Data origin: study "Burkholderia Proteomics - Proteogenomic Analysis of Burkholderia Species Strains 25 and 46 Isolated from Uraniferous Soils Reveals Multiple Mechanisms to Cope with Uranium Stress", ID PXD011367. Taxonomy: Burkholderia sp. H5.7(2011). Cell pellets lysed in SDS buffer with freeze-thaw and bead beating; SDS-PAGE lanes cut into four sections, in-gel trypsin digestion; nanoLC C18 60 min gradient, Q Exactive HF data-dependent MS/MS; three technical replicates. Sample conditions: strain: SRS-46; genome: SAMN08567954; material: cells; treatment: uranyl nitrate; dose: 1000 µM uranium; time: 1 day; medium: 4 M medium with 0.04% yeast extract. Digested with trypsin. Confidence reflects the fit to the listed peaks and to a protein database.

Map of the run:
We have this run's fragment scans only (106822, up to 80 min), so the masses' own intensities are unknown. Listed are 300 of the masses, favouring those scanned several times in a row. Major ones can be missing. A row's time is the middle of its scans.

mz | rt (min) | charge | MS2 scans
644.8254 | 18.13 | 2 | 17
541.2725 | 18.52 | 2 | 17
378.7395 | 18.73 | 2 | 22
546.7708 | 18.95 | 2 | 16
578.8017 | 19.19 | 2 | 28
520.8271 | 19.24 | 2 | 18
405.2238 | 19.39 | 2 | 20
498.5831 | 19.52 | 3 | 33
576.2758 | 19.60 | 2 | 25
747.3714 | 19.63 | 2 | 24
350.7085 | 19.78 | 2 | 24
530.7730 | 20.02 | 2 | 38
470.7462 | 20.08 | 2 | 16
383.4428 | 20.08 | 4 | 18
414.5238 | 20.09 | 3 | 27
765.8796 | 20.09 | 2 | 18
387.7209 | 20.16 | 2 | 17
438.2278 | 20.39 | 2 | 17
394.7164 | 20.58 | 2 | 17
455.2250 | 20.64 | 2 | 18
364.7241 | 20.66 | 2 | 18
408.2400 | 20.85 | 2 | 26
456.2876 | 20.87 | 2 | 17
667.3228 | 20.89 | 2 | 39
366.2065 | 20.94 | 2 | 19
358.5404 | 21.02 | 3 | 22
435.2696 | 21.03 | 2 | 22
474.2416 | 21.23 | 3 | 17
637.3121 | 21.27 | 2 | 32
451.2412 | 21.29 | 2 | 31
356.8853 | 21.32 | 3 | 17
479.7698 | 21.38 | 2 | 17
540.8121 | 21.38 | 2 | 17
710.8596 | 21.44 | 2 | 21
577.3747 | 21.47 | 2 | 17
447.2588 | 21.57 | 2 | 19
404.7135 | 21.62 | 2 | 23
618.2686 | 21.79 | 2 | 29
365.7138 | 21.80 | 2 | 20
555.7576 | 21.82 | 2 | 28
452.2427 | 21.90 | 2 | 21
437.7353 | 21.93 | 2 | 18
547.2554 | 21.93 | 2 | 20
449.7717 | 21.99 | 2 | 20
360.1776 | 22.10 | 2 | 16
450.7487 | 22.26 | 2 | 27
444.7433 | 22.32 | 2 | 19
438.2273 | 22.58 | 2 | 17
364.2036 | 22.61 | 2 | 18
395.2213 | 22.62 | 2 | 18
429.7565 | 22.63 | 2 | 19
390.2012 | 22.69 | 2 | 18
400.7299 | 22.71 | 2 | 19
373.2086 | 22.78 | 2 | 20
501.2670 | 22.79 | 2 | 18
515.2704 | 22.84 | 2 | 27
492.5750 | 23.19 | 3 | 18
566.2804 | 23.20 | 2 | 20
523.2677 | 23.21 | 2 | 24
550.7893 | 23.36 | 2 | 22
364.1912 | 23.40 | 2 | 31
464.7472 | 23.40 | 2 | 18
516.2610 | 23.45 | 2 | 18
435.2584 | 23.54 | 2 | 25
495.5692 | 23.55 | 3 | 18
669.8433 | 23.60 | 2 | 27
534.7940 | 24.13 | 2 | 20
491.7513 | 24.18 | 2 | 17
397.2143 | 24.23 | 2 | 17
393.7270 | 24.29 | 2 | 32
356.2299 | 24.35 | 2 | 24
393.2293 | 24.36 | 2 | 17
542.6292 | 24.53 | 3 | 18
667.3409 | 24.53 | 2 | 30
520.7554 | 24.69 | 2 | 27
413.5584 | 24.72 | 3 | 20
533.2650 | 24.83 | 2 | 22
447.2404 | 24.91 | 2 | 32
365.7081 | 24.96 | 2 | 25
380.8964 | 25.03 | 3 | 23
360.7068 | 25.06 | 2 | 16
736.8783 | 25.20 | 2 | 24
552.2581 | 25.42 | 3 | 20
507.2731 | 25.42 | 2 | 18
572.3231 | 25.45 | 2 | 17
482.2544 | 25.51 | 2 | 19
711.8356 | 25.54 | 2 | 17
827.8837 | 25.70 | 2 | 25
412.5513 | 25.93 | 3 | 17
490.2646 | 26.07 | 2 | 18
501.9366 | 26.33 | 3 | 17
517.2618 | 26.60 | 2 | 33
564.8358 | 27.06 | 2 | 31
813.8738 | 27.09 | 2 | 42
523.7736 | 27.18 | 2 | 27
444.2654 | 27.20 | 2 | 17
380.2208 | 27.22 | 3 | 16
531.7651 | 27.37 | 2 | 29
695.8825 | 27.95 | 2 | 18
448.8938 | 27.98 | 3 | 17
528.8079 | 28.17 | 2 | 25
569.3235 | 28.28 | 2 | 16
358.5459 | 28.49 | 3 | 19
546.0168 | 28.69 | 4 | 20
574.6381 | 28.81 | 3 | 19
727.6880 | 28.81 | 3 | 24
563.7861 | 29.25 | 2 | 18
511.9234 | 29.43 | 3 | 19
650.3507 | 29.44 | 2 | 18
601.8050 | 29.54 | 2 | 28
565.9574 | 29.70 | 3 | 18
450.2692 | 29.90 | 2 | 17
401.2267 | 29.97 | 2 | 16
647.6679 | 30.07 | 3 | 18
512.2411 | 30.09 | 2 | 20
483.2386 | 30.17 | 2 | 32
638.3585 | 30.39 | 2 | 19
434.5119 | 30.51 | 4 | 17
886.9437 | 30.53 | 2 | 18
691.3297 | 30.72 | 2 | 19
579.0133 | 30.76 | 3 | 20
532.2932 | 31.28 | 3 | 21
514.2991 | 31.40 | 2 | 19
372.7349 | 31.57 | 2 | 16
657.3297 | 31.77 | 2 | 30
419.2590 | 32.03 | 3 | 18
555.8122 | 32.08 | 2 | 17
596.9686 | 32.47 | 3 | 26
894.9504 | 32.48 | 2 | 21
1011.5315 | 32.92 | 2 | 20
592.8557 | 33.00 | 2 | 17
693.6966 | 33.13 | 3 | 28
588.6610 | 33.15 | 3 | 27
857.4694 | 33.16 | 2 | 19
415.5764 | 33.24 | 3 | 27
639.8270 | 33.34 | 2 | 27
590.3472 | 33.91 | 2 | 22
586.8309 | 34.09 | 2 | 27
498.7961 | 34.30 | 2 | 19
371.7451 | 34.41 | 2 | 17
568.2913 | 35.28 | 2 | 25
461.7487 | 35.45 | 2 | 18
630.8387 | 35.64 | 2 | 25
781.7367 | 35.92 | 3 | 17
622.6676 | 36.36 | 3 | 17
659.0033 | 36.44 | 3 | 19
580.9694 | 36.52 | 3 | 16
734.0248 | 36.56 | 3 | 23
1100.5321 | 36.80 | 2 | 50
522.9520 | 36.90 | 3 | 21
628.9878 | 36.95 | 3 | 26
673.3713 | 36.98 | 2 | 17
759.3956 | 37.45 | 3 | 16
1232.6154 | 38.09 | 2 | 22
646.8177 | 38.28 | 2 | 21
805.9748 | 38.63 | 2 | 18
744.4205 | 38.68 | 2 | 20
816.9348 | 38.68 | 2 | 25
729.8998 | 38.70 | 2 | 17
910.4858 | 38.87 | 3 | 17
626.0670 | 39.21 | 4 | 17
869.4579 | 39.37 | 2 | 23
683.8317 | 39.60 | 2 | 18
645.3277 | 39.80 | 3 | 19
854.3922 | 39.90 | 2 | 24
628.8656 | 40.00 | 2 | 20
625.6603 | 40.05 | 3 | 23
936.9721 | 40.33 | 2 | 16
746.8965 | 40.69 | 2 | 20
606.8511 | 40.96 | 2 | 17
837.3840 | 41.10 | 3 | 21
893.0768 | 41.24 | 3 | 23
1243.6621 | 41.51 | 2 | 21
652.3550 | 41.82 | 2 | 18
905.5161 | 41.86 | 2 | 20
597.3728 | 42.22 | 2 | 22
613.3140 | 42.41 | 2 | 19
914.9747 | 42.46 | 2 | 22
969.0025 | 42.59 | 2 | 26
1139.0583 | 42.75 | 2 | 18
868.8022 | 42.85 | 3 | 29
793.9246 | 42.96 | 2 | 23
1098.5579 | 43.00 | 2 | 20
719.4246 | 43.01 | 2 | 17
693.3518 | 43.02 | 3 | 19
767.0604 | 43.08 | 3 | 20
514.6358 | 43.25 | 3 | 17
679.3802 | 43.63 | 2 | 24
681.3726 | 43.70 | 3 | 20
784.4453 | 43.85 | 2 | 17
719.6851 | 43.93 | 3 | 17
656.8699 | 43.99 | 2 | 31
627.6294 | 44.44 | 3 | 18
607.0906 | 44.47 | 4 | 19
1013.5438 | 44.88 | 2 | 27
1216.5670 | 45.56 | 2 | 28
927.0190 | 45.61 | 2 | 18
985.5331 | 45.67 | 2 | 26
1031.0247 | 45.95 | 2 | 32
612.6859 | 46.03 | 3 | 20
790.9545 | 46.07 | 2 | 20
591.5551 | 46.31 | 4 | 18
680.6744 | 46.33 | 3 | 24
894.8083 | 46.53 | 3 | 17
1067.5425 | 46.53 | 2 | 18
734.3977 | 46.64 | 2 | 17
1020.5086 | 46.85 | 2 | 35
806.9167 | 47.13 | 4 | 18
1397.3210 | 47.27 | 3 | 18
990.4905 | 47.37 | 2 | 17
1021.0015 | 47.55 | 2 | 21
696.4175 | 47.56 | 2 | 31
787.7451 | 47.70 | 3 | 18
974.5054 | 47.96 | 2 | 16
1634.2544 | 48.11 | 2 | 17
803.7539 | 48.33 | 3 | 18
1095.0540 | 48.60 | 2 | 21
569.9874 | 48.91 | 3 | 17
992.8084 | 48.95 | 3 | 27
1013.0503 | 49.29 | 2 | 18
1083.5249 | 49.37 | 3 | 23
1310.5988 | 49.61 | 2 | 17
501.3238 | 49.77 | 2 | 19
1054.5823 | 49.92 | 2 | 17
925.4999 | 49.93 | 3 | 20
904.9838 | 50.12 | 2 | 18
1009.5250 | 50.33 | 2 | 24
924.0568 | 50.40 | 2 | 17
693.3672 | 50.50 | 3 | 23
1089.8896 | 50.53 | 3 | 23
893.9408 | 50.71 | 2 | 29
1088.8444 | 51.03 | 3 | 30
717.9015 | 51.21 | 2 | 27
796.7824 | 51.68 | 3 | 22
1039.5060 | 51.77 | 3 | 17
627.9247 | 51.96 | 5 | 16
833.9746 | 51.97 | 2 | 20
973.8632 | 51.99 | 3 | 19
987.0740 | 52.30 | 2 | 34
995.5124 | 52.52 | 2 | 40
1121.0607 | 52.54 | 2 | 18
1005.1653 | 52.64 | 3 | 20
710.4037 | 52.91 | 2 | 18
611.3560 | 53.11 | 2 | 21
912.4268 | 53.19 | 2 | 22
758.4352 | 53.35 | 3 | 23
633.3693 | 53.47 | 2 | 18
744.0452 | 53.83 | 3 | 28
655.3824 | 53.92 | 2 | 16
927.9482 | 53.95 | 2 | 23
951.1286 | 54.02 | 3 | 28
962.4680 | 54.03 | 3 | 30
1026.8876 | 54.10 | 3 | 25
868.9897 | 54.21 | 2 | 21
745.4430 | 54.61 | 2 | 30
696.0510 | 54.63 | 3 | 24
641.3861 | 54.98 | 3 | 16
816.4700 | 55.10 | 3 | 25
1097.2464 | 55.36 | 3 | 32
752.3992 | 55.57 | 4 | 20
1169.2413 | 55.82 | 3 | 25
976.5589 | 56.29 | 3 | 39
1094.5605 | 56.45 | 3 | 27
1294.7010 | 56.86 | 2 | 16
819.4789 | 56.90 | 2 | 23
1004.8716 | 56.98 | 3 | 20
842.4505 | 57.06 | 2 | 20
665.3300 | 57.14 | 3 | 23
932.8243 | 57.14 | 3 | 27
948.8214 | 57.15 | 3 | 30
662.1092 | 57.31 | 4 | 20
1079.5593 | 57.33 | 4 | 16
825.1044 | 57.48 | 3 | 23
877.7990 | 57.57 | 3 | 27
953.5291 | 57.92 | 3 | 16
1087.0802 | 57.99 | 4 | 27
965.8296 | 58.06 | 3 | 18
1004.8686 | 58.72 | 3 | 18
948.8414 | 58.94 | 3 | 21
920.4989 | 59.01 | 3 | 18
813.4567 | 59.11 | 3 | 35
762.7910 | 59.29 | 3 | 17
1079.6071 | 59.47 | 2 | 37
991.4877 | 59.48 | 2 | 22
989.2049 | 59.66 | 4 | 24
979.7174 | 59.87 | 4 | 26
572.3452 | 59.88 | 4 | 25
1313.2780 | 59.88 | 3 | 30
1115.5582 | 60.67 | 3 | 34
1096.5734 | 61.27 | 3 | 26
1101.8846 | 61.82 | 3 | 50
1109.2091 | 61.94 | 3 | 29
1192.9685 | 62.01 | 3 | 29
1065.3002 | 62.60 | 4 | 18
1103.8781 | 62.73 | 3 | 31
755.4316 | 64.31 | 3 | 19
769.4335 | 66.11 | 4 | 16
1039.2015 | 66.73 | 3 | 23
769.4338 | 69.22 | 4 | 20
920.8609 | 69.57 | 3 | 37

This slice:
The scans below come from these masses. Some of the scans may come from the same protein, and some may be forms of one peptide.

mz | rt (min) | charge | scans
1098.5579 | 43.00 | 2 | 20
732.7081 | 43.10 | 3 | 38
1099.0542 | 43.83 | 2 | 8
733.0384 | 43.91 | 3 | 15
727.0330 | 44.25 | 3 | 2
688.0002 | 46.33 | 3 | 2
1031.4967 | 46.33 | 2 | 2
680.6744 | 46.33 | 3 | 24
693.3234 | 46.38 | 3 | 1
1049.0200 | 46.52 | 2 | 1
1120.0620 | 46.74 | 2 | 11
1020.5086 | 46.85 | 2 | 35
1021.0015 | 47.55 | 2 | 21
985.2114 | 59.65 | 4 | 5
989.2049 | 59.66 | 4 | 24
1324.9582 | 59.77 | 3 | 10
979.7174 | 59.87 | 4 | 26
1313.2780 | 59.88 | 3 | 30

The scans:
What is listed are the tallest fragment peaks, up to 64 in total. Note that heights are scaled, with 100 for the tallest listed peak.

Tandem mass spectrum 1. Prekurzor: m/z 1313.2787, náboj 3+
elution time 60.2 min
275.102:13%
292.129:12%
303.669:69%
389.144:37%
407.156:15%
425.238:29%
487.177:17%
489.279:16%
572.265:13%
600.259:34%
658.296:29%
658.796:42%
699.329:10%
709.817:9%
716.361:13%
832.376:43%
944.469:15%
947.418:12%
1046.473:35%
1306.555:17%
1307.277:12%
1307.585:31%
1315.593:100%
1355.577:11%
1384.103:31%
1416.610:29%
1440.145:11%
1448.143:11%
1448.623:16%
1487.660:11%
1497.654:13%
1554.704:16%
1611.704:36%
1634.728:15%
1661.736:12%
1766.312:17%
Candidates, best first:
* QYDPIVDLVQGVTADNYFGSVFATPGDVDNNDNSLR plus a sodium ion in place of a proton (+21.982 Da), site not determined [possible]
From: Porin (JAO13_04185, A0A8I1AM16, Burkholderia cepacia), if the peptide is right
Matched peaks:
275.102  b(2)-NH3
292.129  b(2)
389.144  b(3)-H2O
407.156  b(3)
425.238  DPIV internal
487.177  b(4)-NH3
489.279  y(4)
572.265  y(10)-H2O 2+
600.259  b(5)-NH3
658.296  y(12) 2+
658.796  y(12) 2+ isotope
699.329  b(6)-NH3
716.361  b(6)
832.376  y(7)
944.469  b(8)
947.418  y(8)
1046.473  y(9)
1307.277  p-H2O 3+
1307.585  p-NH3 3+
1315.593  y(12)
1355.577  y(25) 2+
1384.103  y(26) 2+
1416.610  y(13)
1448.143  y(27) 2+
1487.660  y(14)
1497.654  y(28) 2+
1611.704  y(30) 2+
1634.728  y(15)
1766.312  y(33) 2+

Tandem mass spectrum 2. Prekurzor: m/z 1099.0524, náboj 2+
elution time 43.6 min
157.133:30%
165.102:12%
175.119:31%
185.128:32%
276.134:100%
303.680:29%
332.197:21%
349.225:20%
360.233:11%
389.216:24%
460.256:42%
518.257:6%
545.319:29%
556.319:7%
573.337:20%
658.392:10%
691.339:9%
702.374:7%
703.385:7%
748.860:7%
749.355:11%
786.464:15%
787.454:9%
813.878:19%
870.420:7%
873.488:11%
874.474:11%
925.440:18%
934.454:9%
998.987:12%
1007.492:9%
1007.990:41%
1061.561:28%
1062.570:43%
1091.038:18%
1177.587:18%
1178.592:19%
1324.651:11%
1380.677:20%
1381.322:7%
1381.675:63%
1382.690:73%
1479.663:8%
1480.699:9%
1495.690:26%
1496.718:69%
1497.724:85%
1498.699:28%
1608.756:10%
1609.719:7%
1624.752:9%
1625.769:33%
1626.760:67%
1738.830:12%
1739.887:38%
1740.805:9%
Candidates, best first: unidentified

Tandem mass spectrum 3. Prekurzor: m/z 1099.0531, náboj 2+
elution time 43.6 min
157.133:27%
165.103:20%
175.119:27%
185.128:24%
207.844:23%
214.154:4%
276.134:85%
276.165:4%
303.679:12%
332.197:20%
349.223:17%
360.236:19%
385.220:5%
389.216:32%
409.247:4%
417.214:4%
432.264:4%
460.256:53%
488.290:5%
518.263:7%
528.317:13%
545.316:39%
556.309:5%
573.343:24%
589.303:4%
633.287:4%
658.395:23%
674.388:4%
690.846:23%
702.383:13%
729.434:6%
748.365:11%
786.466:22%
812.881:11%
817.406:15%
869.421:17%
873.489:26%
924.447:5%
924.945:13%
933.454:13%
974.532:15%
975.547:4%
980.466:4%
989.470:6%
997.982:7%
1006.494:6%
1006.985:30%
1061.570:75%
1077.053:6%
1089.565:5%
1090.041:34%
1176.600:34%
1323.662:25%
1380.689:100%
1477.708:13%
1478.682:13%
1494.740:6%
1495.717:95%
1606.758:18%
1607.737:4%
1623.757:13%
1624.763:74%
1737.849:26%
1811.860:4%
Candidates, best first:
* AIFQLEN(deam)GFDSTSGALGQGKR [confident]
From: Porin (JAO13_04185, A0A8I1AM16, Burkholderia cepacia)
Matched peaks:
157.133  a(2)
175.119  y(1)
185.128  b(2)
276.134  FQ internal
332.197  b(3)
360.236  y(3)
389.216  IFQ internal
432.264  a(4)
460.256  b(4)
488.290  y(4)
518.263  FQLE internal
545.316  y(5)
556.309  b(5)-NH3
573.343  b(5)
658.395  y(6)
674.388  a(6)
690.846  y(14) 2+
702.383  b(6)
729.434  y(7)
748.365  y(15) 2+
786.466  y(8)
812.881  y(16) 2+
817.406  b(7)
869.421  y(17) 2+
873.489  y(9)
924.447  y(18)-H2O 2+
924.945  y(18)-NH3 2+
933.454  y(18) 2+
974.532  y(10)
997.982  y(19)-H2O 2+
1006.985  y(19) 2+
1061.570  y(11)
1090.041  p-H2O 2+
1176.600  y(12)
1323.662  y(13)
1380.689  y(14)
1477.708  y(15)-H2O
1478.682  y(15)-NH3
1495.717  y(15)
1606.758  y(16)-H2O
1607.737  y(16)-NH3
1624.763  y(16)
1737.849  y(17)

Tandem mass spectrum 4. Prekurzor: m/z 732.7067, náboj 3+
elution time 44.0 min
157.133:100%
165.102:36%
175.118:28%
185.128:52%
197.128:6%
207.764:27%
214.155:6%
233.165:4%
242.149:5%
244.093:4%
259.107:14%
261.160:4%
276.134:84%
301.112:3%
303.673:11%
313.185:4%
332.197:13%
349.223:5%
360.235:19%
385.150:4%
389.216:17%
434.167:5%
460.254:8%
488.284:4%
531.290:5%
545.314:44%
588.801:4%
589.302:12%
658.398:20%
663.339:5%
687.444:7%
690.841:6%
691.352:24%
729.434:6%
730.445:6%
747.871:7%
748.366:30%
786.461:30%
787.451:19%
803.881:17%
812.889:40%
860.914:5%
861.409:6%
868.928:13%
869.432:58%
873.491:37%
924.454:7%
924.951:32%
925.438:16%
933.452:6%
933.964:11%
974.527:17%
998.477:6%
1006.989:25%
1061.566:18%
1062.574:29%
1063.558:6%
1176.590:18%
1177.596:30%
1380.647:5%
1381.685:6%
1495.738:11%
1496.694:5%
Against scan 3, the neutral mass is about 0.99 Da lighter. Shared peaks include that scan's y(6), y(7), y(8), y(9), y(10), y(11), y(12) and y(14) 2+. Moved by the same mass, divided by the ion's charge: that scan's y(15) 2+ to 747.871, y(17) 2+ to 868.928.
Candidates, best first:
* AIFQLENGFDSTSGALGQGKR [confident]
From: Porin (JAO13_04185, A0A8I1AM16, Burkholderia cepacia)
Matched peaks:
157.133  a(2)
175.118  y(1)
185.128  b(2)
214.155  QL-CO internal
233.165  IF-CO internal
242.149  QL internal
244.093  EN internal
261.160  IF internal
276.134  FQ internal
301.112  ENG internal
332.197  b(3)
360.235  y(3)
389.216  IFQ internal
434.167  NGFD internal
460.254  b(4)
531.290  y(11) 2+
545.314  y(5)
588.801  y(12) 2+
658.398  y(6)
690.841  y(14) 2+
729.434  y(7)
747.871  y(15) 2+
786.461  y(8)
803.881  y(16)-NH3 2+
868.928  y(17) 2+
873.491  y(9)
924.454  y(18)-NH3 2+
974.527  y(10)
1061.566  y(11)
1176.590  y(12)

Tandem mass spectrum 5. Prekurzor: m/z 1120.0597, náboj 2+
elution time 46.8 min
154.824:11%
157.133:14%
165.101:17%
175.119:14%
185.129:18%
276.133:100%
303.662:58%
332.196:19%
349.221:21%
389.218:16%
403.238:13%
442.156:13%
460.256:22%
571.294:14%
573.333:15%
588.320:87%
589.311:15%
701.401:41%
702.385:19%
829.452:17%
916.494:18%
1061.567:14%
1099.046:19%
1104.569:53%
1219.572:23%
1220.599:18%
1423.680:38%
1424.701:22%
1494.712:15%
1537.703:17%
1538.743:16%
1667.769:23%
Compared with scan 4, the neutral mass is about 43.01 Da heavier. The peaks in common include that scan's b(2), b(3), b(4) and y(1). Shifted by that mass: that scan's y(3) to 403.238, y(5) to 588.320, y(6) to 701.401, y(8) to 829.452, y(9) to 916.494.
Candidates, best first:
* AIFQLENGFDSTSGALGQGK(carb)R [probable]
From: Porin (JAO13_04185, A0A8I1AM16, Burkholderia cepacia)
Matched peaks:
157.133  a(2)
175.119  y(1)
185.129  b(2)
276.133  FQ internal
332.196  b(3)
389.218  IFQ internal
403.238  y(3)
460.256  b(4)
571.294  y(5)-NH3
573.333  b(5)
588.320  y(5)
701.401  y(6)
702.385  b(6)
829.452  y(8)
916.494  y(9)
1104.569  y(11)
1423.680  y(14)

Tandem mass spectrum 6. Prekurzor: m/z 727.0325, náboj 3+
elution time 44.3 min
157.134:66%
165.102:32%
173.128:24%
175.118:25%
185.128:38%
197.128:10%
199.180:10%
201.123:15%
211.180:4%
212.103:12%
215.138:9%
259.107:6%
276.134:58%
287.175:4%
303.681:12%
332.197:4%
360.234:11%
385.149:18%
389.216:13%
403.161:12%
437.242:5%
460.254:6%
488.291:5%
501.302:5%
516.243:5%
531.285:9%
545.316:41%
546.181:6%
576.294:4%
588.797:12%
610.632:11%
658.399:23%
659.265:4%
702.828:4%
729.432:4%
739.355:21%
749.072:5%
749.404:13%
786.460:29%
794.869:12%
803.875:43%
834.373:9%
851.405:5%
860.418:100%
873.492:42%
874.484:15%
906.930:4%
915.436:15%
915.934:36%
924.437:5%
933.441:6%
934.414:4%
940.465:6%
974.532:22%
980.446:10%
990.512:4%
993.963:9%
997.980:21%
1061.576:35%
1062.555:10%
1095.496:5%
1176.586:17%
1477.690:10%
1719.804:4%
Compared with scan 4, this peptide measures about 17.02 Da lighter. The peaks in common include scan 4's y(7), y(8), y(9), y(10), y(11), y(11) 2+, y(12) and y(12) 2+. Shifted by that mass, divided by the ion's charge: scan 4's y(15) 2+ to 739.355, y(17) 2+ to 860.418.
Candidates, best first:
* AIFQLEN(-nh3)GFDSTSGALGQGKR [likely]
From: Porin (JAO13_04185, A0A8I1AM16, Burkholderia cepacia), if the peptide is right
Matched peaks:
157.134  a(2)
175.118  y(1)
185.128  b(2)
276.134  FQ internal
332.197  b(3)
360.234  y(3)
389.216  IFQ internal
437.242  y(9) 2+
460.254  b(4)
488.291  y(4)
531.285  y(11) 2+
545.316  y(5)
588.797  y(12) 2+
658.399  y(6)
729.432  y(7)
739.355  y(15) 2+
786.460  y(8)
794.869  y(16)-H2O 2+
803.875  y(16) 2+
851.405  y(17)-H2O 2+
860.418  y(17) 2+
873.492  y(9)
915.436  y(18)-H2O 2+
915.934  y(18)-NH3 2+
924.437  y(18) 2+
974.532  y(10)
993.963  b(20)-H2O 2+
997.980  y(19) 2+
1061.576  y(11)
1176.586  y(12)
1477.690  y(15)
1719.804  y(17)

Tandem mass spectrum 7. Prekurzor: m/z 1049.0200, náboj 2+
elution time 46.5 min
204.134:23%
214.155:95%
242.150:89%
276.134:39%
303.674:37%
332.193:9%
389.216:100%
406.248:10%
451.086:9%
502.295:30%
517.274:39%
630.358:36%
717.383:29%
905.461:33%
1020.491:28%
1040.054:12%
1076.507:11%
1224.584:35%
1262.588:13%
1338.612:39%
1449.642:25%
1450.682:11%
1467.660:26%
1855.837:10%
Candidates, best first:
* (cam)-AIFQLENGFDSTSGALGQGK [likely]
From: Porin (JAO13_04185, A0A8I1AM16, Burkholderia cepacia), if the peptide is right
Matched peaks:
204.134  y(2)
214.155  a(2)
242.150  b(2)
276.134  FQ internal
332.193  y(3)
389.216  b(3)
502.295  y(5)
517.274  b(4)
630.358  b(5)
717.383  y(8)
905.461  y(10)
1020.491  y(11)
1224.584  y(13)
1338.612  y(14)
1449.642  b(13)-H2O
1467.660  b(13)
1855.837  y(18)

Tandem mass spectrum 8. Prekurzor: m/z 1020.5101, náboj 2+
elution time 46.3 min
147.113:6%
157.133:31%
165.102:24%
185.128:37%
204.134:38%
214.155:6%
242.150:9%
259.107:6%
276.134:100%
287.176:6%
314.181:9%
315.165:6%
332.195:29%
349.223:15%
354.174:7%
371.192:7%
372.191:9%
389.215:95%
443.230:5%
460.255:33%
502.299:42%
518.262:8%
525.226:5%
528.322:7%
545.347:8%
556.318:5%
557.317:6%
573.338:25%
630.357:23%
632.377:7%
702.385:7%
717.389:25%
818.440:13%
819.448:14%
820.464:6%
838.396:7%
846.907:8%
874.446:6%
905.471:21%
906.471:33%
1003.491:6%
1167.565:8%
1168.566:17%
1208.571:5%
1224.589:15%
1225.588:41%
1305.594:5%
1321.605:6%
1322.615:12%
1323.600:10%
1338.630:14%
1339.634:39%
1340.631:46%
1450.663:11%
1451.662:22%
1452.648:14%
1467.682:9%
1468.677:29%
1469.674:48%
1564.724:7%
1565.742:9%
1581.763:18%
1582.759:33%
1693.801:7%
Against scan 4, this peptide measures about 156.09 Da lighter. Shared peaks include that scan's b(2), b(3) and b(4). Shifted by that mass: scan 4's y(5) to 389.215 (y(4) here), y(6) to 502.299 (y(5) here), y(8) to 630.357 (y(7) here), y(9) to 717.389 (y(8) here), y(10) to 818.440 (y(9) here).
Candidates, best first:
* AIFQLENGFDSTSGALGQGK [confident]
From: Porin (JAO13_04185, A0A8I1AM16, Burkholderia cepacia)
Matched peaks:
147.113  y(1)
157.133  a(2)
185.128  b(2)
204.134  y(2)
214.155  QL-CO internal
242.150  QL internal
276.134  FQ internal
314.181  y(3)-H2O
315.165  y(3)-NH3
332.195  b(3)
371.192  QLE internal
372.191  y(4)-NH3
389.215  y(4)
443.230  b(4)-NH3
460.255  b(4)
502.299  y(5)
518.262  FQLE internal
545.347  a(5)
556.318  b(5)-NH3
573.338  b(5)
630.357  y(7)
702.385  b(6)
717.389  y(8)
818.440  y(9)
905.471  y(10)
1003.491  b(9)-NH3
1167.565  y(12)
1224.589  y(13)
1321.605  y(14)-NH3
1338.630  y(14)
1467.682  b(14)

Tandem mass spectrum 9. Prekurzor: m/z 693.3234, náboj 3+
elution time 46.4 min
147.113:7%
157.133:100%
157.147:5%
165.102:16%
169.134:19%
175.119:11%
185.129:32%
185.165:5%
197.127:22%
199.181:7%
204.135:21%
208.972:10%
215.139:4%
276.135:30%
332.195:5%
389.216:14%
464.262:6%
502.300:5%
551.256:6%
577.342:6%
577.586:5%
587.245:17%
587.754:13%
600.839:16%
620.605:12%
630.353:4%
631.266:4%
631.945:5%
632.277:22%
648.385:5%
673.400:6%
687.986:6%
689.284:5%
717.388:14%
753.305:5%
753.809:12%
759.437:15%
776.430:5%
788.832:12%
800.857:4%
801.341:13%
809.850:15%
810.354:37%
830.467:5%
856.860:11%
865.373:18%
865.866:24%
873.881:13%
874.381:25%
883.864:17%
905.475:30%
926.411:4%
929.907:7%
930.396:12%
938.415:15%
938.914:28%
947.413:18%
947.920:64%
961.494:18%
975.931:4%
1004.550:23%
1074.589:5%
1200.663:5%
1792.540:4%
Compared with scan 8, the neutral mass is about 37.94 Da heavier. Recurring here: that scan's b(3), y(1), y(2), y(4), y(5), y(7), y(8) and y(10).
Candidates, best first:
* AIFQLENGFDSTSGALGQGK + a calcium ion in place of two protons (+37.947 Da) (site open) [probable]
From: Porin (JAO13_04185, A0A8I1AM16, Burkholderia cepacia)
Matched peaks:
147.113  y(1)
157.133  a(2)
185.129  b(2)
204.135  y(2)
332.195  b(3)
389.216  y(4)
502.300  y(5)
630.353  y(7)
631.945  y(18) 3+
717.388  y(8)
753.305  y(15) 2+
800.857  y(16)-H2O 2+
801.341  y(16)-NH3 2+
809.850  y(16) 2+
865.373  y(17)-NH3 2+
873.881  y(17) 2+
874.381  y(17) 2+ isotope
905.475  y(10)
938.415  y(18)-H2O 2+
938.914  y(18)-NH3 2+
947.413  y(18) 2+

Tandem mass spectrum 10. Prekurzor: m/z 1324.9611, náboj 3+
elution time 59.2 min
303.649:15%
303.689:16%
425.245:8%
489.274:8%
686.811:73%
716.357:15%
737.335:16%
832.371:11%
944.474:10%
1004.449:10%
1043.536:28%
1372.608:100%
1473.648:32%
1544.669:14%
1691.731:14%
Candidates, best first:
* QYDPIVDLVQGVTADNYFGSVFATPGDVD(cam)NNDNSLR [unlikely]
* QYDPIVDLVQGVTADNYFGSVFATPGDVDNND(cam)NSLR [unlikely]
The site of the modification is ambiguous.
From: Porin (JAO13_04185, A0A8I1AM16, Burkholderia cepacia), if the peptide is right
Matched peaks (top candidate):
489.274  y(4)
686.811  y(12) 2+
716.357  b(6)
737.335  y(13) 2+
944.474  b(8)
1004.449  y(8)
1043.536  b(9)
1372.608  y(12)
1473.648  y(13)
1544.669  y(14)
1691.731  y(15)

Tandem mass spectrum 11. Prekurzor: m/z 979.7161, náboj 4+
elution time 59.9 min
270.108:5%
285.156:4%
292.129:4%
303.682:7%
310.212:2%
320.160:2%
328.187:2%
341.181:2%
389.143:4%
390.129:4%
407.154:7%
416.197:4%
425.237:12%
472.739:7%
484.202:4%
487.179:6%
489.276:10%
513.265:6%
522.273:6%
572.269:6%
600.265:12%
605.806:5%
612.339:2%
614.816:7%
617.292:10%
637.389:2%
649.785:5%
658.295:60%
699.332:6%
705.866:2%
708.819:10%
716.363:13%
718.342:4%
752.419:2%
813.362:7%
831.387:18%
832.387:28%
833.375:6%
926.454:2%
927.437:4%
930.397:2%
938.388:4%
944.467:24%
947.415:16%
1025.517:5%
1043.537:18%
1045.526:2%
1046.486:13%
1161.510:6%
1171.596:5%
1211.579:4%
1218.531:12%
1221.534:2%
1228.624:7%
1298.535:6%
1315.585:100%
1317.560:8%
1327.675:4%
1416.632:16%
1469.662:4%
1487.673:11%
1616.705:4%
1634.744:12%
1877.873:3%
Candidates, best first:
* QYDPIVDLVQGVTADNYFGSVFATPGDVDNNDNSLR [confident]
From: Porin (JAO13_04185, A0A8I1AM16, Burkholderia cepacia)
Matched peaks:
270.108  PGD internal
285.156  VQG internal
292.129  b(2)
310.212  PIV internal
320.160  FAT internal
328.187  IVD internal
389.143  b(3)-H2O
390.129  b(3)-NH3
407.154  b(3)
425.237  DPIV internal
484.202  PGDVD internal
487.179  b(4)-NH3
489.276  y(4)
600.265  b(5)-NH3
617.292  b(5)
637.389  PIVDLV internal
649.785  y(12)-NH3 2+
658.295  y(12) 2+
699.332  b(6)-NH3
708.819  y(13) 2+
716.363  b(6)
718.342  y(6)
831.387  b(7)
832.387  y(7)
926.454  b(8)-H2O
927.437  b(8)-NH3
930.397  y(8)-NH3
944.467  b(8)
947.415  y(8)
1025.517  b(9)-H2O
1043.537  b(9)
1046.486  y(9)
1161.510  y(10)
1171.596  b(10)
1211.579  b(11)-NH3
1218.531  y(11)
1228.624  b(11)
1315.585  y(12)
1327.675  b(12)
1416.632  y(13)
1469.662  y(14)-H2O
1487.673  y(14)
1634.744  y(15)
1877.873  y(18)

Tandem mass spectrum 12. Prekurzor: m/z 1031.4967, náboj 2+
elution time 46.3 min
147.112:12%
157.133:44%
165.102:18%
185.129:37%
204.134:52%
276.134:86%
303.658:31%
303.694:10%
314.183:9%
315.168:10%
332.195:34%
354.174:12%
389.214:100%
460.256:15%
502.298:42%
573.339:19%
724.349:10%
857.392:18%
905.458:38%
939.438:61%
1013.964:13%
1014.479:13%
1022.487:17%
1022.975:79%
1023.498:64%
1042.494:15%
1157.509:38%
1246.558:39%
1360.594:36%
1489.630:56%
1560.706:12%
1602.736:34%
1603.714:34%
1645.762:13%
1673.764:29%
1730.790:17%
Compared with scan 8, this peptide measures about 21.97 Da heavier. The peaks in common include scan 8's b(3), b(4), b(5), y(1), y(2), y(4), y(5) and y(10). Moved by the same mass: scan 8's b(14) to 1489.630, y(13) to 1246.558, y(14) to 1360.594.
Candidates, best first:
* AIFQLENGFDSTSGALGQGK, carrying a sodium ion in place of a proton (+21.982 Da) at an undetermined site [probable]
From: Porin (JAO13_04185, A0A8I1AM16, Burkholderia cepacia)
Matched peaks:
147.112  y(1)
157.133  a(2)
185.129  b(2)
204.134  y(2)
276.134  FQ internal
314.183  b(3)-H2O
315.168  y(3)-NH3
332.195  b(3)
389.214  y(4)
460.256  b(4)
502.298  y(5)
573.339  b(5)
857.392  y(17)-NH3 2+
905.458  y(10)
939.438  y(18) 2+
1022.487  p-H2O 2+
1022.975  p-NH3 2+
1042.494  y(11)
1157.509  b(10)
1246.558  y(13)
1360.594  y(14)
1489.630  b(14)
1560.706  b(15)
1602.736  y(16)
1673.764  b(16)
1730.790  b(17)

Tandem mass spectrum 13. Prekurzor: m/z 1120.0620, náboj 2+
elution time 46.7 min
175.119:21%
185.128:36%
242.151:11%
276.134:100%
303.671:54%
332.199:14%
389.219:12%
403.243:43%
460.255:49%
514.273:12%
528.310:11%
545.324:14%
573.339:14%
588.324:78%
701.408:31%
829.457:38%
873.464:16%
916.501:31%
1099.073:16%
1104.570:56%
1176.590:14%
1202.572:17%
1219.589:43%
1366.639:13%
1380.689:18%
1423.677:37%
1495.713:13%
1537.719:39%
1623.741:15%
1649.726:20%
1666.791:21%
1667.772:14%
Same precursor as scan 5 and at about the same time. The peaks in common include that scan's y(1), y(3), y(5), y(6), y(8), y(9), y(11) and y(14).
Candidates, best first:
* AIFQLENGFDSTSGALGQGK(carb)R [probable]
From: Porin (JAO13_04185, A0A8I1AM16, Burkholderia cepacia)
Matched peaks:
175.119  y(1)
185.128  b(2)
242.151  QL internal
276.134  FQ internal
332.199  b(3)
389.219  IFQ internal
403.243  y(3)
460.255  b(4)
514.273  y(4)-NH3
573.339  b(5)
588.324  y(5)
701.408  y(6)
829.457  y(8)
916.501  y(9)
1104.570  y(11)
1202.572  y(12)-NH3
1219.589  y(12)
1423.677  y(14)
1537.719  y(15)
1649.726  y(16)-NH3
1666.791  y(16)

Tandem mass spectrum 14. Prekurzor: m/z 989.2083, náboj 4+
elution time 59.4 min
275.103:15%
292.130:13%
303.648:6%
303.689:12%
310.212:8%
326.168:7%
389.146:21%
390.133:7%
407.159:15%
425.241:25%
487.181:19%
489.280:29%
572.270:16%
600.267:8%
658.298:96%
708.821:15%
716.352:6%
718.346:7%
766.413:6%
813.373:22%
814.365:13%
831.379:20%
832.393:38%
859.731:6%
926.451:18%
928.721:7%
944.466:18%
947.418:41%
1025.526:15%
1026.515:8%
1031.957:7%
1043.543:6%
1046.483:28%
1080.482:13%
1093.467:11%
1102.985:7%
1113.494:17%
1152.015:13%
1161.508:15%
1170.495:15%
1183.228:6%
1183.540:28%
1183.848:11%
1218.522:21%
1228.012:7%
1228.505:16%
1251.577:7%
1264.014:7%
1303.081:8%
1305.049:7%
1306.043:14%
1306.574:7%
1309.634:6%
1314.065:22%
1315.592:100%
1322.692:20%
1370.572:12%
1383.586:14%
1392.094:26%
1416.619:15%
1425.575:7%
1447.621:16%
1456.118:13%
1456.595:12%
Candidates, best first: none found

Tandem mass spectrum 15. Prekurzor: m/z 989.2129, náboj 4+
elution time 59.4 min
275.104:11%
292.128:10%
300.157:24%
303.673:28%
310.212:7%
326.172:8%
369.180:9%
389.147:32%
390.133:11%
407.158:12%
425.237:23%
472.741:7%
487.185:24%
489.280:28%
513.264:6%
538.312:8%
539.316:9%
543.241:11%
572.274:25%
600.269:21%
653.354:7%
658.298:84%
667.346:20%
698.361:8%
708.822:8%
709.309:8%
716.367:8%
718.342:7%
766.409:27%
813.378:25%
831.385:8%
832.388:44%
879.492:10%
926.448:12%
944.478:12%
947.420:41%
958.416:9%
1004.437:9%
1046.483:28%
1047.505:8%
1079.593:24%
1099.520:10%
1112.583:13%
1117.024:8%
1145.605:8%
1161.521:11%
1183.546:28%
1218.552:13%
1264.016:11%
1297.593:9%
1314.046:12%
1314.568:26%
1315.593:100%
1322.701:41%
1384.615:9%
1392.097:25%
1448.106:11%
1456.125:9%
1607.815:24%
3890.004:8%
Candidates, best first:
* QYDPIVDLVQGVTADNYFGSVFATPGDVDNNDNSLR with a potassium ion in place of a proton (+37.956 Da); the site is not settled [possible]
From: Porin (JAO13_04185, A0A8I1AM16, Burkholderia cepacia), if the peptide is right
Matched peaks:
275.104  b(2)-NH3
292.128  b(2)
310.212  PIV internal
326.172  DPI internal
369.180  PGDV internal
389.147  b(3)-H2O
390.133  b(3)-NH3
407.158  b(3)
425.237  DPIV internal
487.185  b(4)-NH3
489.280  y(4)
600.269  b(5)-NH3
658.298  y(12) 2+
698.361  b(6)-H2O
708.822  y(13) 2+
716.367  b(6)
718.342  y(6)
813.378  b(7)-H2O
831.385  b(7)
832.388  y(7)
926.448  b(8)-H2O
944.478  b(8)
947.420  y(8)
1004.437  y(19)-NH3 2+
1046.483  y(9)
1161.521  y(10)
1218.552  y(11)
1297.593  y(12)-H2O
1314.046  y(24) 2+
1315.593  y(12)
1392.097  y(26) 2+
1456.125  y(27) 2+

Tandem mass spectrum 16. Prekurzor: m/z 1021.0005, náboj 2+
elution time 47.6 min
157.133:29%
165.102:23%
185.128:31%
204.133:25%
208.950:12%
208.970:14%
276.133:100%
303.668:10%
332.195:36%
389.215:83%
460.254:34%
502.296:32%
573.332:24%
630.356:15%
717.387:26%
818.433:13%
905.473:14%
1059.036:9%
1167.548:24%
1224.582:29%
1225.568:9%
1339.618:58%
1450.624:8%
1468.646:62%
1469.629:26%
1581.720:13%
Relative to scan 8, the neutral mass is about 0.98 Da heavier. Recurring here: that scan's y(4), y(5), y(7), y(8), y(9), y(10), y(12) and y(13). Moved by the same mass: that scan's b(14) to 1468.646, y(14) to 1339.618.
Candidates, best first:
* AIFQLEN(deam)GFDSTSGALGQGK [confident]
From: Porin (JAO13_04185, A0A8I1AM16, Burkholderia cepacia)
Matched peaks:
157.133  a(2)
185.128  b(2)
204.133  y(2)
276.133  FQ internal
332.195  b(3)
389.215  y(4)
460.254  b(4)
502.296  y(5)
573.332  b(5)
630.356  y(7)
717.387  y(8)
818.433  y(9)
905.473  y(10)
1167.548  y(12)
1224.582  y(13)
1339.618  y(14)
1450.624  b(14)-H2O
1468.646  b(14)
1581.720  y(16)

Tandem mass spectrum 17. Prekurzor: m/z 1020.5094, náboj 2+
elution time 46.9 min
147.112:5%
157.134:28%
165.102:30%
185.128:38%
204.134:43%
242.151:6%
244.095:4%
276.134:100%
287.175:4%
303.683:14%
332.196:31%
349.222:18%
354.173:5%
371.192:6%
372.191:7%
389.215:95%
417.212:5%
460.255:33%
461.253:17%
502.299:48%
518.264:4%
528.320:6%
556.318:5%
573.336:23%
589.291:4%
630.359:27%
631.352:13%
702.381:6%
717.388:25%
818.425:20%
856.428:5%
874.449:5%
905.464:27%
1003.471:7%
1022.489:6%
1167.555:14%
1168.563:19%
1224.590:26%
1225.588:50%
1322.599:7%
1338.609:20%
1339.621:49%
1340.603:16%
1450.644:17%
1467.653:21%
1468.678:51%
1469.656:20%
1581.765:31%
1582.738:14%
The same precursor as scan 8. Recurring here: that scan's y(5), y(7), y(8), y(9), y(10), y(12), y(13) and y(14).
Candidates, best first:
* AIFQLENGFDSTSGALGQGK [confident]
From: Porin (JAO13_04185, A0A8I1AM16, Burkholderia cepacia)
Matched peaks:
147.112  y(1)
157.134  a(2)
185.128  b(2)
204.134  y(2)
242.151  QL internal
244.095  EN internal
276.134  FQ internal
332.196  b(3)
371.192  QLE internal
372.191  y(4)-NH3
389.215  y(4)
460.255  b(4)
502.299  y(5)
518.264  FQLE internal
556.318  b(5)-NH3
573.336  b(5)
630.359  y(7)
702.381  b(6)
717.388  y(8)
818.425  y(9)
856.428  b(8)-NH3
905.464  y(10)
1003.471  b(9)-NH3
1167.555  y(12)
1168.563  y(12) isotope
1224.590  y(13)
1338.609  y(14)
1450.644  b(14)-NH3
1467.653  b(14)

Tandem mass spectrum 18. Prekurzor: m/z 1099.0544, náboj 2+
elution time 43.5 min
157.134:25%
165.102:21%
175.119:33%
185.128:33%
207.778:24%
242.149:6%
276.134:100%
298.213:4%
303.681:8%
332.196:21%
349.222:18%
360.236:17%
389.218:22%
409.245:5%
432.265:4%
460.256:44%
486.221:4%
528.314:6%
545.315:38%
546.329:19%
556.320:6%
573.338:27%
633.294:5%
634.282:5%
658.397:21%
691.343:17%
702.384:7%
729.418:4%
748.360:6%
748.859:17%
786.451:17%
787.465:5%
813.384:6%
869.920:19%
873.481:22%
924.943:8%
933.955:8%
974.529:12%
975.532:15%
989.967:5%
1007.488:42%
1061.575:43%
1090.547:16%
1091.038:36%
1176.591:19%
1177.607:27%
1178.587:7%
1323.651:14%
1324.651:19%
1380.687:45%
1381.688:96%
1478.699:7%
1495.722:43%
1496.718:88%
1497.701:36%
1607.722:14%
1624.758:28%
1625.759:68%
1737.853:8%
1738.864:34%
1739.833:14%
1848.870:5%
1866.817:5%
The same precursor as scan 3 and at about the same time. Recurring here: that scan's y(11), y(12), y(13), y(14), y(15), y(15) 2+, y(16) and y(17).
Candidates, best first:
* AIFQLEN(deam)GFDSTSGALGQGKR [likely]
From: Porin (JAO13_04185, A0A8I1AM16, Burkholderia cepacia), if the peptide is right
Matched peaks:
157.134  a(2)
175.119  y(1)
185.128  b(2)
242.149  QL internal
276.134  FQ internal
332.196  b(3)
360.236  y(3)
389.218  IFQ internal
460.256  b(4)
486.221  QLEN(deam) internal
545.315  y(5)
556.320  b(5)-NH3
573.338  b(5)
658.397  y(6)
702.384  b(6)
748.360  y(15) 2+
786.451  y(8)
873.481  y(9)
924.943  y(18)-NH3 2+
974.529  y(10)
975.532  y(10) isotope
1061.575  y(11)
1090.547  p-NH3 2+
1176.591  y(12)
1323.651  y(13)
1324.651  y(13) isotope
1380.687  y(14)
1478.699  y(15)-NH3
1495.722  y(15)
1607.722  y(16)-NH3
1624.758  y(16)
1737.853  y(17)
1848.870  y(18)-NH3

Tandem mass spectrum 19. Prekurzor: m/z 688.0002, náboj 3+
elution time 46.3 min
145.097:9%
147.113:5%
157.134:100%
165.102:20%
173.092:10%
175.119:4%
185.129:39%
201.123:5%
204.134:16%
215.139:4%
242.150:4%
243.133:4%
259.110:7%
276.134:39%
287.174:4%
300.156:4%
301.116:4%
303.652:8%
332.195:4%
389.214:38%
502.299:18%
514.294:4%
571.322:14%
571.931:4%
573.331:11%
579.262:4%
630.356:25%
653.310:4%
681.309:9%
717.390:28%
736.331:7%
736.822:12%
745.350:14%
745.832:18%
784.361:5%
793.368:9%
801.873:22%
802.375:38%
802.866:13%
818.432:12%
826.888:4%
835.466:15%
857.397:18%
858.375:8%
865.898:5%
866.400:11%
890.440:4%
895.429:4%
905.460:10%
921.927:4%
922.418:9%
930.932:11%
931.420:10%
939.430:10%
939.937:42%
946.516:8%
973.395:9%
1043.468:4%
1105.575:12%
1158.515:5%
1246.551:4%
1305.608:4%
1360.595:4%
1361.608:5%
Same neutral mass as scan 12, in a different charge state and at about the same time. Shared peaks include that scan's y(1), y(2), y(4), y(5), y(10), y(13), y(14) and y(18) 2+.
Candidates, best first:
* AIFQLENGFDSTSGALGQGK + a sodium ion in place of a proton (+21.982 Da) (site open) [probable]
From: Porin (JAO13_04185, A0A8I1AM16, Burkholderia cepacia)
Matched peaks:
147.113  y(1)
157.134  a(2)
185.129  b(2)
204.134  y(2)
215.139  LE-CO internal
242.150  QL internal
243.133  LE internal
276.134  FQ internal
287.174  y(6) 2+
301.116  ENG internal
332.195  b(3)
389.214  y(4)
502.299  y(5)
573.331  b(5)
630.356  y(7)
717.390  y(8)
736.331  y(15)-H2O 2+
736.822  y(15)-NH3 2+
793.368  y(16)-NH3 2+
801.873  y(16) 2+
802.375  y(16) 2+ isotope
818.432  y(9)
857.397  y(17)-NH3 2+
865.898  y(17) 2+
905.460  y(10)
930.932  y(18)-NH3 2+
939.430  y(18) 2+
1246.551  y(13)
1360.595  y(14)
1361.608  y(14) isotope

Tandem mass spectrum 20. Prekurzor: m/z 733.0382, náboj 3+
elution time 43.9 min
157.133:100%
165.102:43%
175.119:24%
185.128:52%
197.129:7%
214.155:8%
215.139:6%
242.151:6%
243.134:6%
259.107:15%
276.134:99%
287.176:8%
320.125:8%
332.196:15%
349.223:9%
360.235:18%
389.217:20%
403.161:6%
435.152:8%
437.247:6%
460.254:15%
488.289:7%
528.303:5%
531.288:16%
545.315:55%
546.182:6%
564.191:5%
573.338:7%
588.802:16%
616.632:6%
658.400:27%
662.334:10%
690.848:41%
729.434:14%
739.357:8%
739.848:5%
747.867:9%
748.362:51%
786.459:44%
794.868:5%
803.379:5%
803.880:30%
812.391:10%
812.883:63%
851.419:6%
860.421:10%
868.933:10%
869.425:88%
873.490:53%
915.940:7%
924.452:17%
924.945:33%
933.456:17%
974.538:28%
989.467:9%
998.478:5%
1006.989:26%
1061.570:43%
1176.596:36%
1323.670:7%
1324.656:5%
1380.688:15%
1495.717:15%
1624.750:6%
The same neutral mass as scan 3, at another charge and at about the same time. Recurring here: that scan's y(14) 2+, y(15), y(15) 2+, y(16), y(16) 2+, y(17) 2+, y(18) 2+ and y(19) 2+.
Candidates, best first:
* AIFQLEN(deam)GFDSTSGALGQGKR [confident]
From: Porin (JAO13_04185, A0A8I1AM16, Burkholderia cepacia)
Matched peaks:
157.133  a(2)
175.119  y(1)
185.128  b(2)
214.155  QL-CO internal
215.139  LE-CO internal
242.151  QL internal
243.134  LE internal
276.134  FQ internal
320.125  N(deam)GF internal
332.196  b(3)
360.235  y(3)
389.217  IFQ internal
435.152  N(deam)GFD internal
437.247  y(9) 2+
460.254  b(4)
488.289  y(4)
531.288  y(11) 2+
545.315  y(5)
573.338  b(5)
588.802  y(12) 2+
658.400  y(6)
662.334  y(13) 2+
690.848  y(14) 2+
729.434  y(7)
739.357  y(15)-H2O 2+
739.848  y(15)-NH3 2+
748.362  y(15) 2+
786.459  y(8)
803.880  y(16)-H2O 2+
812.883  y(16) 2+
860.421  y(17)-H2O 2+
869.425  y(17) 2+
873.490  y(9)
924.452  y(18)-H2O 2+
924.945  y(18)-NH3 2+
933.456  y(18) 2+
974.538  y(10)
998.478  y(19)-NH3 2+
1006.989  y(19) 2+
1061.570  y(11)
1176.596  y(12)
1323.670  y(13)
1380.688  y(14)
1495.717  y(15)
1624.750  y(16)

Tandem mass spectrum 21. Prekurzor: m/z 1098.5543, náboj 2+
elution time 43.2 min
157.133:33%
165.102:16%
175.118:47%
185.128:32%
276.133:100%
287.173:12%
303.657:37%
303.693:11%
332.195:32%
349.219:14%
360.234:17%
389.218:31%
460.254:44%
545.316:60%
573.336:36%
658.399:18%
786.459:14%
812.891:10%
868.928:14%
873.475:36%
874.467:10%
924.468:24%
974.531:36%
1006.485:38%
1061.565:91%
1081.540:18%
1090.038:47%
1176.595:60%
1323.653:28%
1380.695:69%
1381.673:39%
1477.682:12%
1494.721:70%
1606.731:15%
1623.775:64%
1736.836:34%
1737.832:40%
Same neutral mass as scan 4, in a different charge state. Recurring here: that scan's y(5), y(6), y(8), y(9), y(10), y(11), y(12) and y(17) 2+.
Candidates, best first:
* AIFQLENGFDSTSGALGQGKR [confident]
From: Porin (JAO13_04185, A0A8I1AM16, Burkholderia cepacia)
Matched peaks:
157.133  a(2)
175.118  y(1)
185.128  b(2)
276.133  FQ internal
332.195  b(3)
360.234  y(3)
389.218  IFQ internal
460.254  b(4)
545.316  y(5)
573.336  b(5)
658.399  y(6)
786.459  y(8)
868.928  y(17) 2+
873.475  y(9)
974.531  y(10)
1006.485  y(19) 2+
1061.565  y(11)
1090.038  p-NH3 2+
1176.595  y(12)
1323.653  y(13)
1380.695  y(14)
1477.682  y(15)-NH3
1494.721  y(15)
1606.731  y(16)-NH3
1623.775  y(16)
1736.836  y(17)
1737.832  y(17) isotope

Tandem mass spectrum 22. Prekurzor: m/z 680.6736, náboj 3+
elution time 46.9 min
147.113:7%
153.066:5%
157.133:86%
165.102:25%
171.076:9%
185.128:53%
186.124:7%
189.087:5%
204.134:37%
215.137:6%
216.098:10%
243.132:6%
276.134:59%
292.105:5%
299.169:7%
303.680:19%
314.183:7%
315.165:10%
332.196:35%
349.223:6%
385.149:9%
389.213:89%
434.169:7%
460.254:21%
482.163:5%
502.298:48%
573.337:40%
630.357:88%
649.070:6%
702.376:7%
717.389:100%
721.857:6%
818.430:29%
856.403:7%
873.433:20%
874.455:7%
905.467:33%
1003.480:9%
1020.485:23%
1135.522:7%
The same neutral mass as scan 17, in a different charge state and at about the same time. Recurring here: scan 17's y(1), y(2), y(4), y(5), y(7), y(8), y(9) and y(10).
Candidates, best first:
* AIFQLENGFDSTSGALGQGK [confident]
From: Porin (JAO13_04185, A0A8I1AM16, Burkholderia cepacia)
Matched peaks:
147.113  y(1)
157.133  a(2)
171.076  ST-H2O internal
185.128  b(2)
186.124  y(2)-H2O
189.087  ST internal
204.134  y(2)
215.137  LE-CO internal
216.098  SGA internal
243.132  LE internal
276.134  FQ internal
299.169  LGQ internal
314.183  b(3)-H2O
315.165  y(3)-NH3
332.196  b(3)
389.213  y(4)
434.169  NGFD internal
460.254  b(4)
502.298  y(5)
573.337  b(5)
630.357  y(7)
702.376  b(6)
717.389  y(8)
818.430  y(9)
856.403  b(8)-NH3
873.433  b(8)
905.467  y(10)
1003.480  b(9)-NH3
1020.485  y(11)
1135.522  b(10)

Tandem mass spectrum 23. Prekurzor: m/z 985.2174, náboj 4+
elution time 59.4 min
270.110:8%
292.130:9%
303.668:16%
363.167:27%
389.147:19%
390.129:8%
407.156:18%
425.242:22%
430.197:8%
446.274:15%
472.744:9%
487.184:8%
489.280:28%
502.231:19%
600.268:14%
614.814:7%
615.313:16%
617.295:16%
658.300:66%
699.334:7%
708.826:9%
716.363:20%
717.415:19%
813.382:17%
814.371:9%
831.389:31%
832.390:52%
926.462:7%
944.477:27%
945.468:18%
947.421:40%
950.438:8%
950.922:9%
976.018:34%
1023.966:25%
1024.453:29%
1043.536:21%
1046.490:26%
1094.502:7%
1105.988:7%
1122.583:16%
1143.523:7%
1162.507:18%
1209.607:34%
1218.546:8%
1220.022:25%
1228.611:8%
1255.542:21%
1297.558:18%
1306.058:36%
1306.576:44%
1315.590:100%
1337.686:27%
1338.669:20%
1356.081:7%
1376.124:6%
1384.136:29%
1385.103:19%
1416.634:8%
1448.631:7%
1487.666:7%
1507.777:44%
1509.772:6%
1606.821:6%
Candidates, best first: no peptide assigned

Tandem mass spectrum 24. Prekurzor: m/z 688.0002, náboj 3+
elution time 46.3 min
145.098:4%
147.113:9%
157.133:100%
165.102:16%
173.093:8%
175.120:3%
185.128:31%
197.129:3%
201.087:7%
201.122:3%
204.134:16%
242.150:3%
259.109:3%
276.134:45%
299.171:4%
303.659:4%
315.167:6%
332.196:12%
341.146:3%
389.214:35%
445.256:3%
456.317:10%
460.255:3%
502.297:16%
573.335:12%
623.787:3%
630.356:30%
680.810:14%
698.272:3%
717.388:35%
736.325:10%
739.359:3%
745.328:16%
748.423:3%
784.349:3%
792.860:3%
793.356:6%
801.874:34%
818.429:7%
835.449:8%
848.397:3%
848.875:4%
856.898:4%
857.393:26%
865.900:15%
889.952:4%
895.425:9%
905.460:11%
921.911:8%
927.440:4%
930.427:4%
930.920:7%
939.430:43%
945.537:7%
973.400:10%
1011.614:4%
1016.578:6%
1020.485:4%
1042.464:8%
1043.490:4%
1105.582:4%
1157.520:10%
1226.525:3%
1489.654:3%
Same neutral mass and time as scan 12, whose b(5), b(10), b(14), y(2), y(4), y(5), y(10) and y(18) 2+ recur. So this is probably the same peptide, although on its own this scan gives no match.
Candidates, best first: not identified

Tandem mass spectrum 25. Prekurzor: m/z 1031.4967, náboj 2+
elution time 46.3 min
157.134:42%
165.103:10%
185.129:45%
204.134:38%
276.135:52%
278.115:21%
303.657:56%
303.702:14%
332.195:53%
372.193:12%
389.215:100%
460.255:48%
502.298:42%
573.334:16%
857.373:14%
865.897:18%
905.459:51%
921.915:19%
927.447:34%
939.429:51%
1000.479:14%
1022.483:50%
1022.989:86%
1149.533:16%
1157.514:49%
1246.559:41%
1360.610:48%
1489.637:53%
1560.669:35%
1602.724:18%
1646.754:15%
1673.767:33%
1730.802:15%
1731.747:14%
The same precursor as scan 12 and at about the same time. Recurring here: scan 12's y(2), y(4), y(5), y(10), y(13), y(14), y(16) and y(18) 2+.
Candidates, best first:
* AIFQLENGFDSTSGALGQGK + a sodium ion in place of a proton (+21.982 Da) (site open) [probable]
From: Porin (JAO13_04185, A0A8I1AM16, Burkholderia cepacia)
Matched peaks:
157.134  a(2)
185.129  b(2)
204.134  y(2)
276.135  FQ internal
332.195  b(3)
372.193  y(4)-NH3
389.215  y(4)
460.255  b(4)
502.298  y(5)
573.334  b(5)
857.373  y(17)-NH3 2+
865.897  y(17) 2+
905.459  y(10)
939.429  y(18) 2+
1022.483  p-H2O 2+
1022.989  p-NH3 2+
1157.514  b(10)
1246.559  y(13)
1360.610  y(14)
1489.637  b(14)
1560.669  b(15)
1602.724  y(16)
1673.767  b(16)
1730.802  b(17)

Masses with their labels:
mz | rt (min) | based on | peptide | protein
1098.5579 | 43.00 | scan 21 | AIFQLENGFDSTSGALGQGKR | Porin (A0A8I1AM16)
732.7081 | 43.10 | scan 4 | AIFQLENGFDSTSGALGQGKR | Porin (A0A8I1AM16)
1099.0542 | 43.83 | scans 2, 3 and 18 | AIFQLEN(deam)GFDSTSGALGQGKR | Porin (A0A8I1AM16)
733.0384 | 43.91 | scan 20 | AIFQLEN(deam)GFDSTSGALGQGKR | Porin (A0A8I1AM16)
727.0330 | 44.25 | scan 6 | AIFQLEN(-nh3)GFDSTSGALGQGKR (uncertain) | Porin (A0A8I1AM16), if the peptide is right
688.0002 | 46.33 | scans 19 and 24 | AIFQLENGFDSTSGALGQGK and a sodium ion in place of a proton (+21.982 Da), position not fixed by the fragments | Porin (A0A8I1AM16)
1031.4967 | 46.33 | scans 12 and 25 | AIFQLENGFDSTSGALGQGK and a sodium ion in place of a proton (+21.982 Da), position not fixed by the fragments | Porin (A0A8I1AM16)
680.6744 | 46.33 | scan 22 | AIFQLENGFDSTSGALGQGK | Porin (A0A8I1AM16)
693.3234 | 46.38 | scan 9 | AIFQLENGFDSTSGALGQGK, carrying a calcium ion in place of two protons (+37.947 Da) at an undetermined site | Porin (A0A8I1AM16)
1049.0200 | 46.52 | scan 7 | (cam)-AIFQLENGFDSTSGALGQGK (uncertain) | Porin (A0A8I1AM16), if the peptide is right
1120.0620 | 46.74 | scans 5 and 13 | AIFQLENGFDSTSGALGQGK(carb)R | Porin (A0A8I1AM16)
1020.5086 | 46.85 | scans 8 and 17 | AIFQLENGFDSTSGALGQGK | Porin (A0A8I1AM16)
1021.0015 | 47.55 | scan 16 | AIFQLEN(deam)GFDSTSGALGQGK | Porin (A0A8I1AM16)
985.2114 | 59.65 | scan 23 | unknown | -
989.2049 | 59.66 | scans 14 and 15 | QYDPIVDLVQGVTADNYFGSVFATPGDVDNNDNSLR, carrying a potassium ion in place of a proton (+37.956 Da) at an undetermined site (only a guess) | Porin (A0A8I1AM16), if the peptide is right
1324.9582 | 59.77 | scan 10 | QYDPIVDLVQGVTADNYFGSVFATPGDVD(cam)NNDNSLR (only a guess) | Porin (A0A8I1AM16), if the peptide is right
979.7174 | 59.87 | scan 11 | QYDPIVDLVQGVTADNYFGSVFATPGDVDNNDNSLR | Porin (A0A8I1AM16)
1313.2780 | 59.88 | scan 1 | QYDPIVDLVQGVTADNYFGSVFATPGDVDNNDNSLR with a sodium ion in place of a proton (+21.982 Da); the site is not settled (only a guess) | Porin (A0A8I1AM16), if the peptide is right

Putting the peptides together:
- Scans 3, 4, 5, 8, 9, 11, 12, 13, 16, 17, 19, 20, 21, 22 and 25: 3 peptides of Porin (JAO13_04185, A0A8I1AM16, Burkholderia cepacia). These scans cover residues 76-96 and 119-154 of its 385 residues. Scans 1, 6, 7, 10, 15 and 18 may belong here too.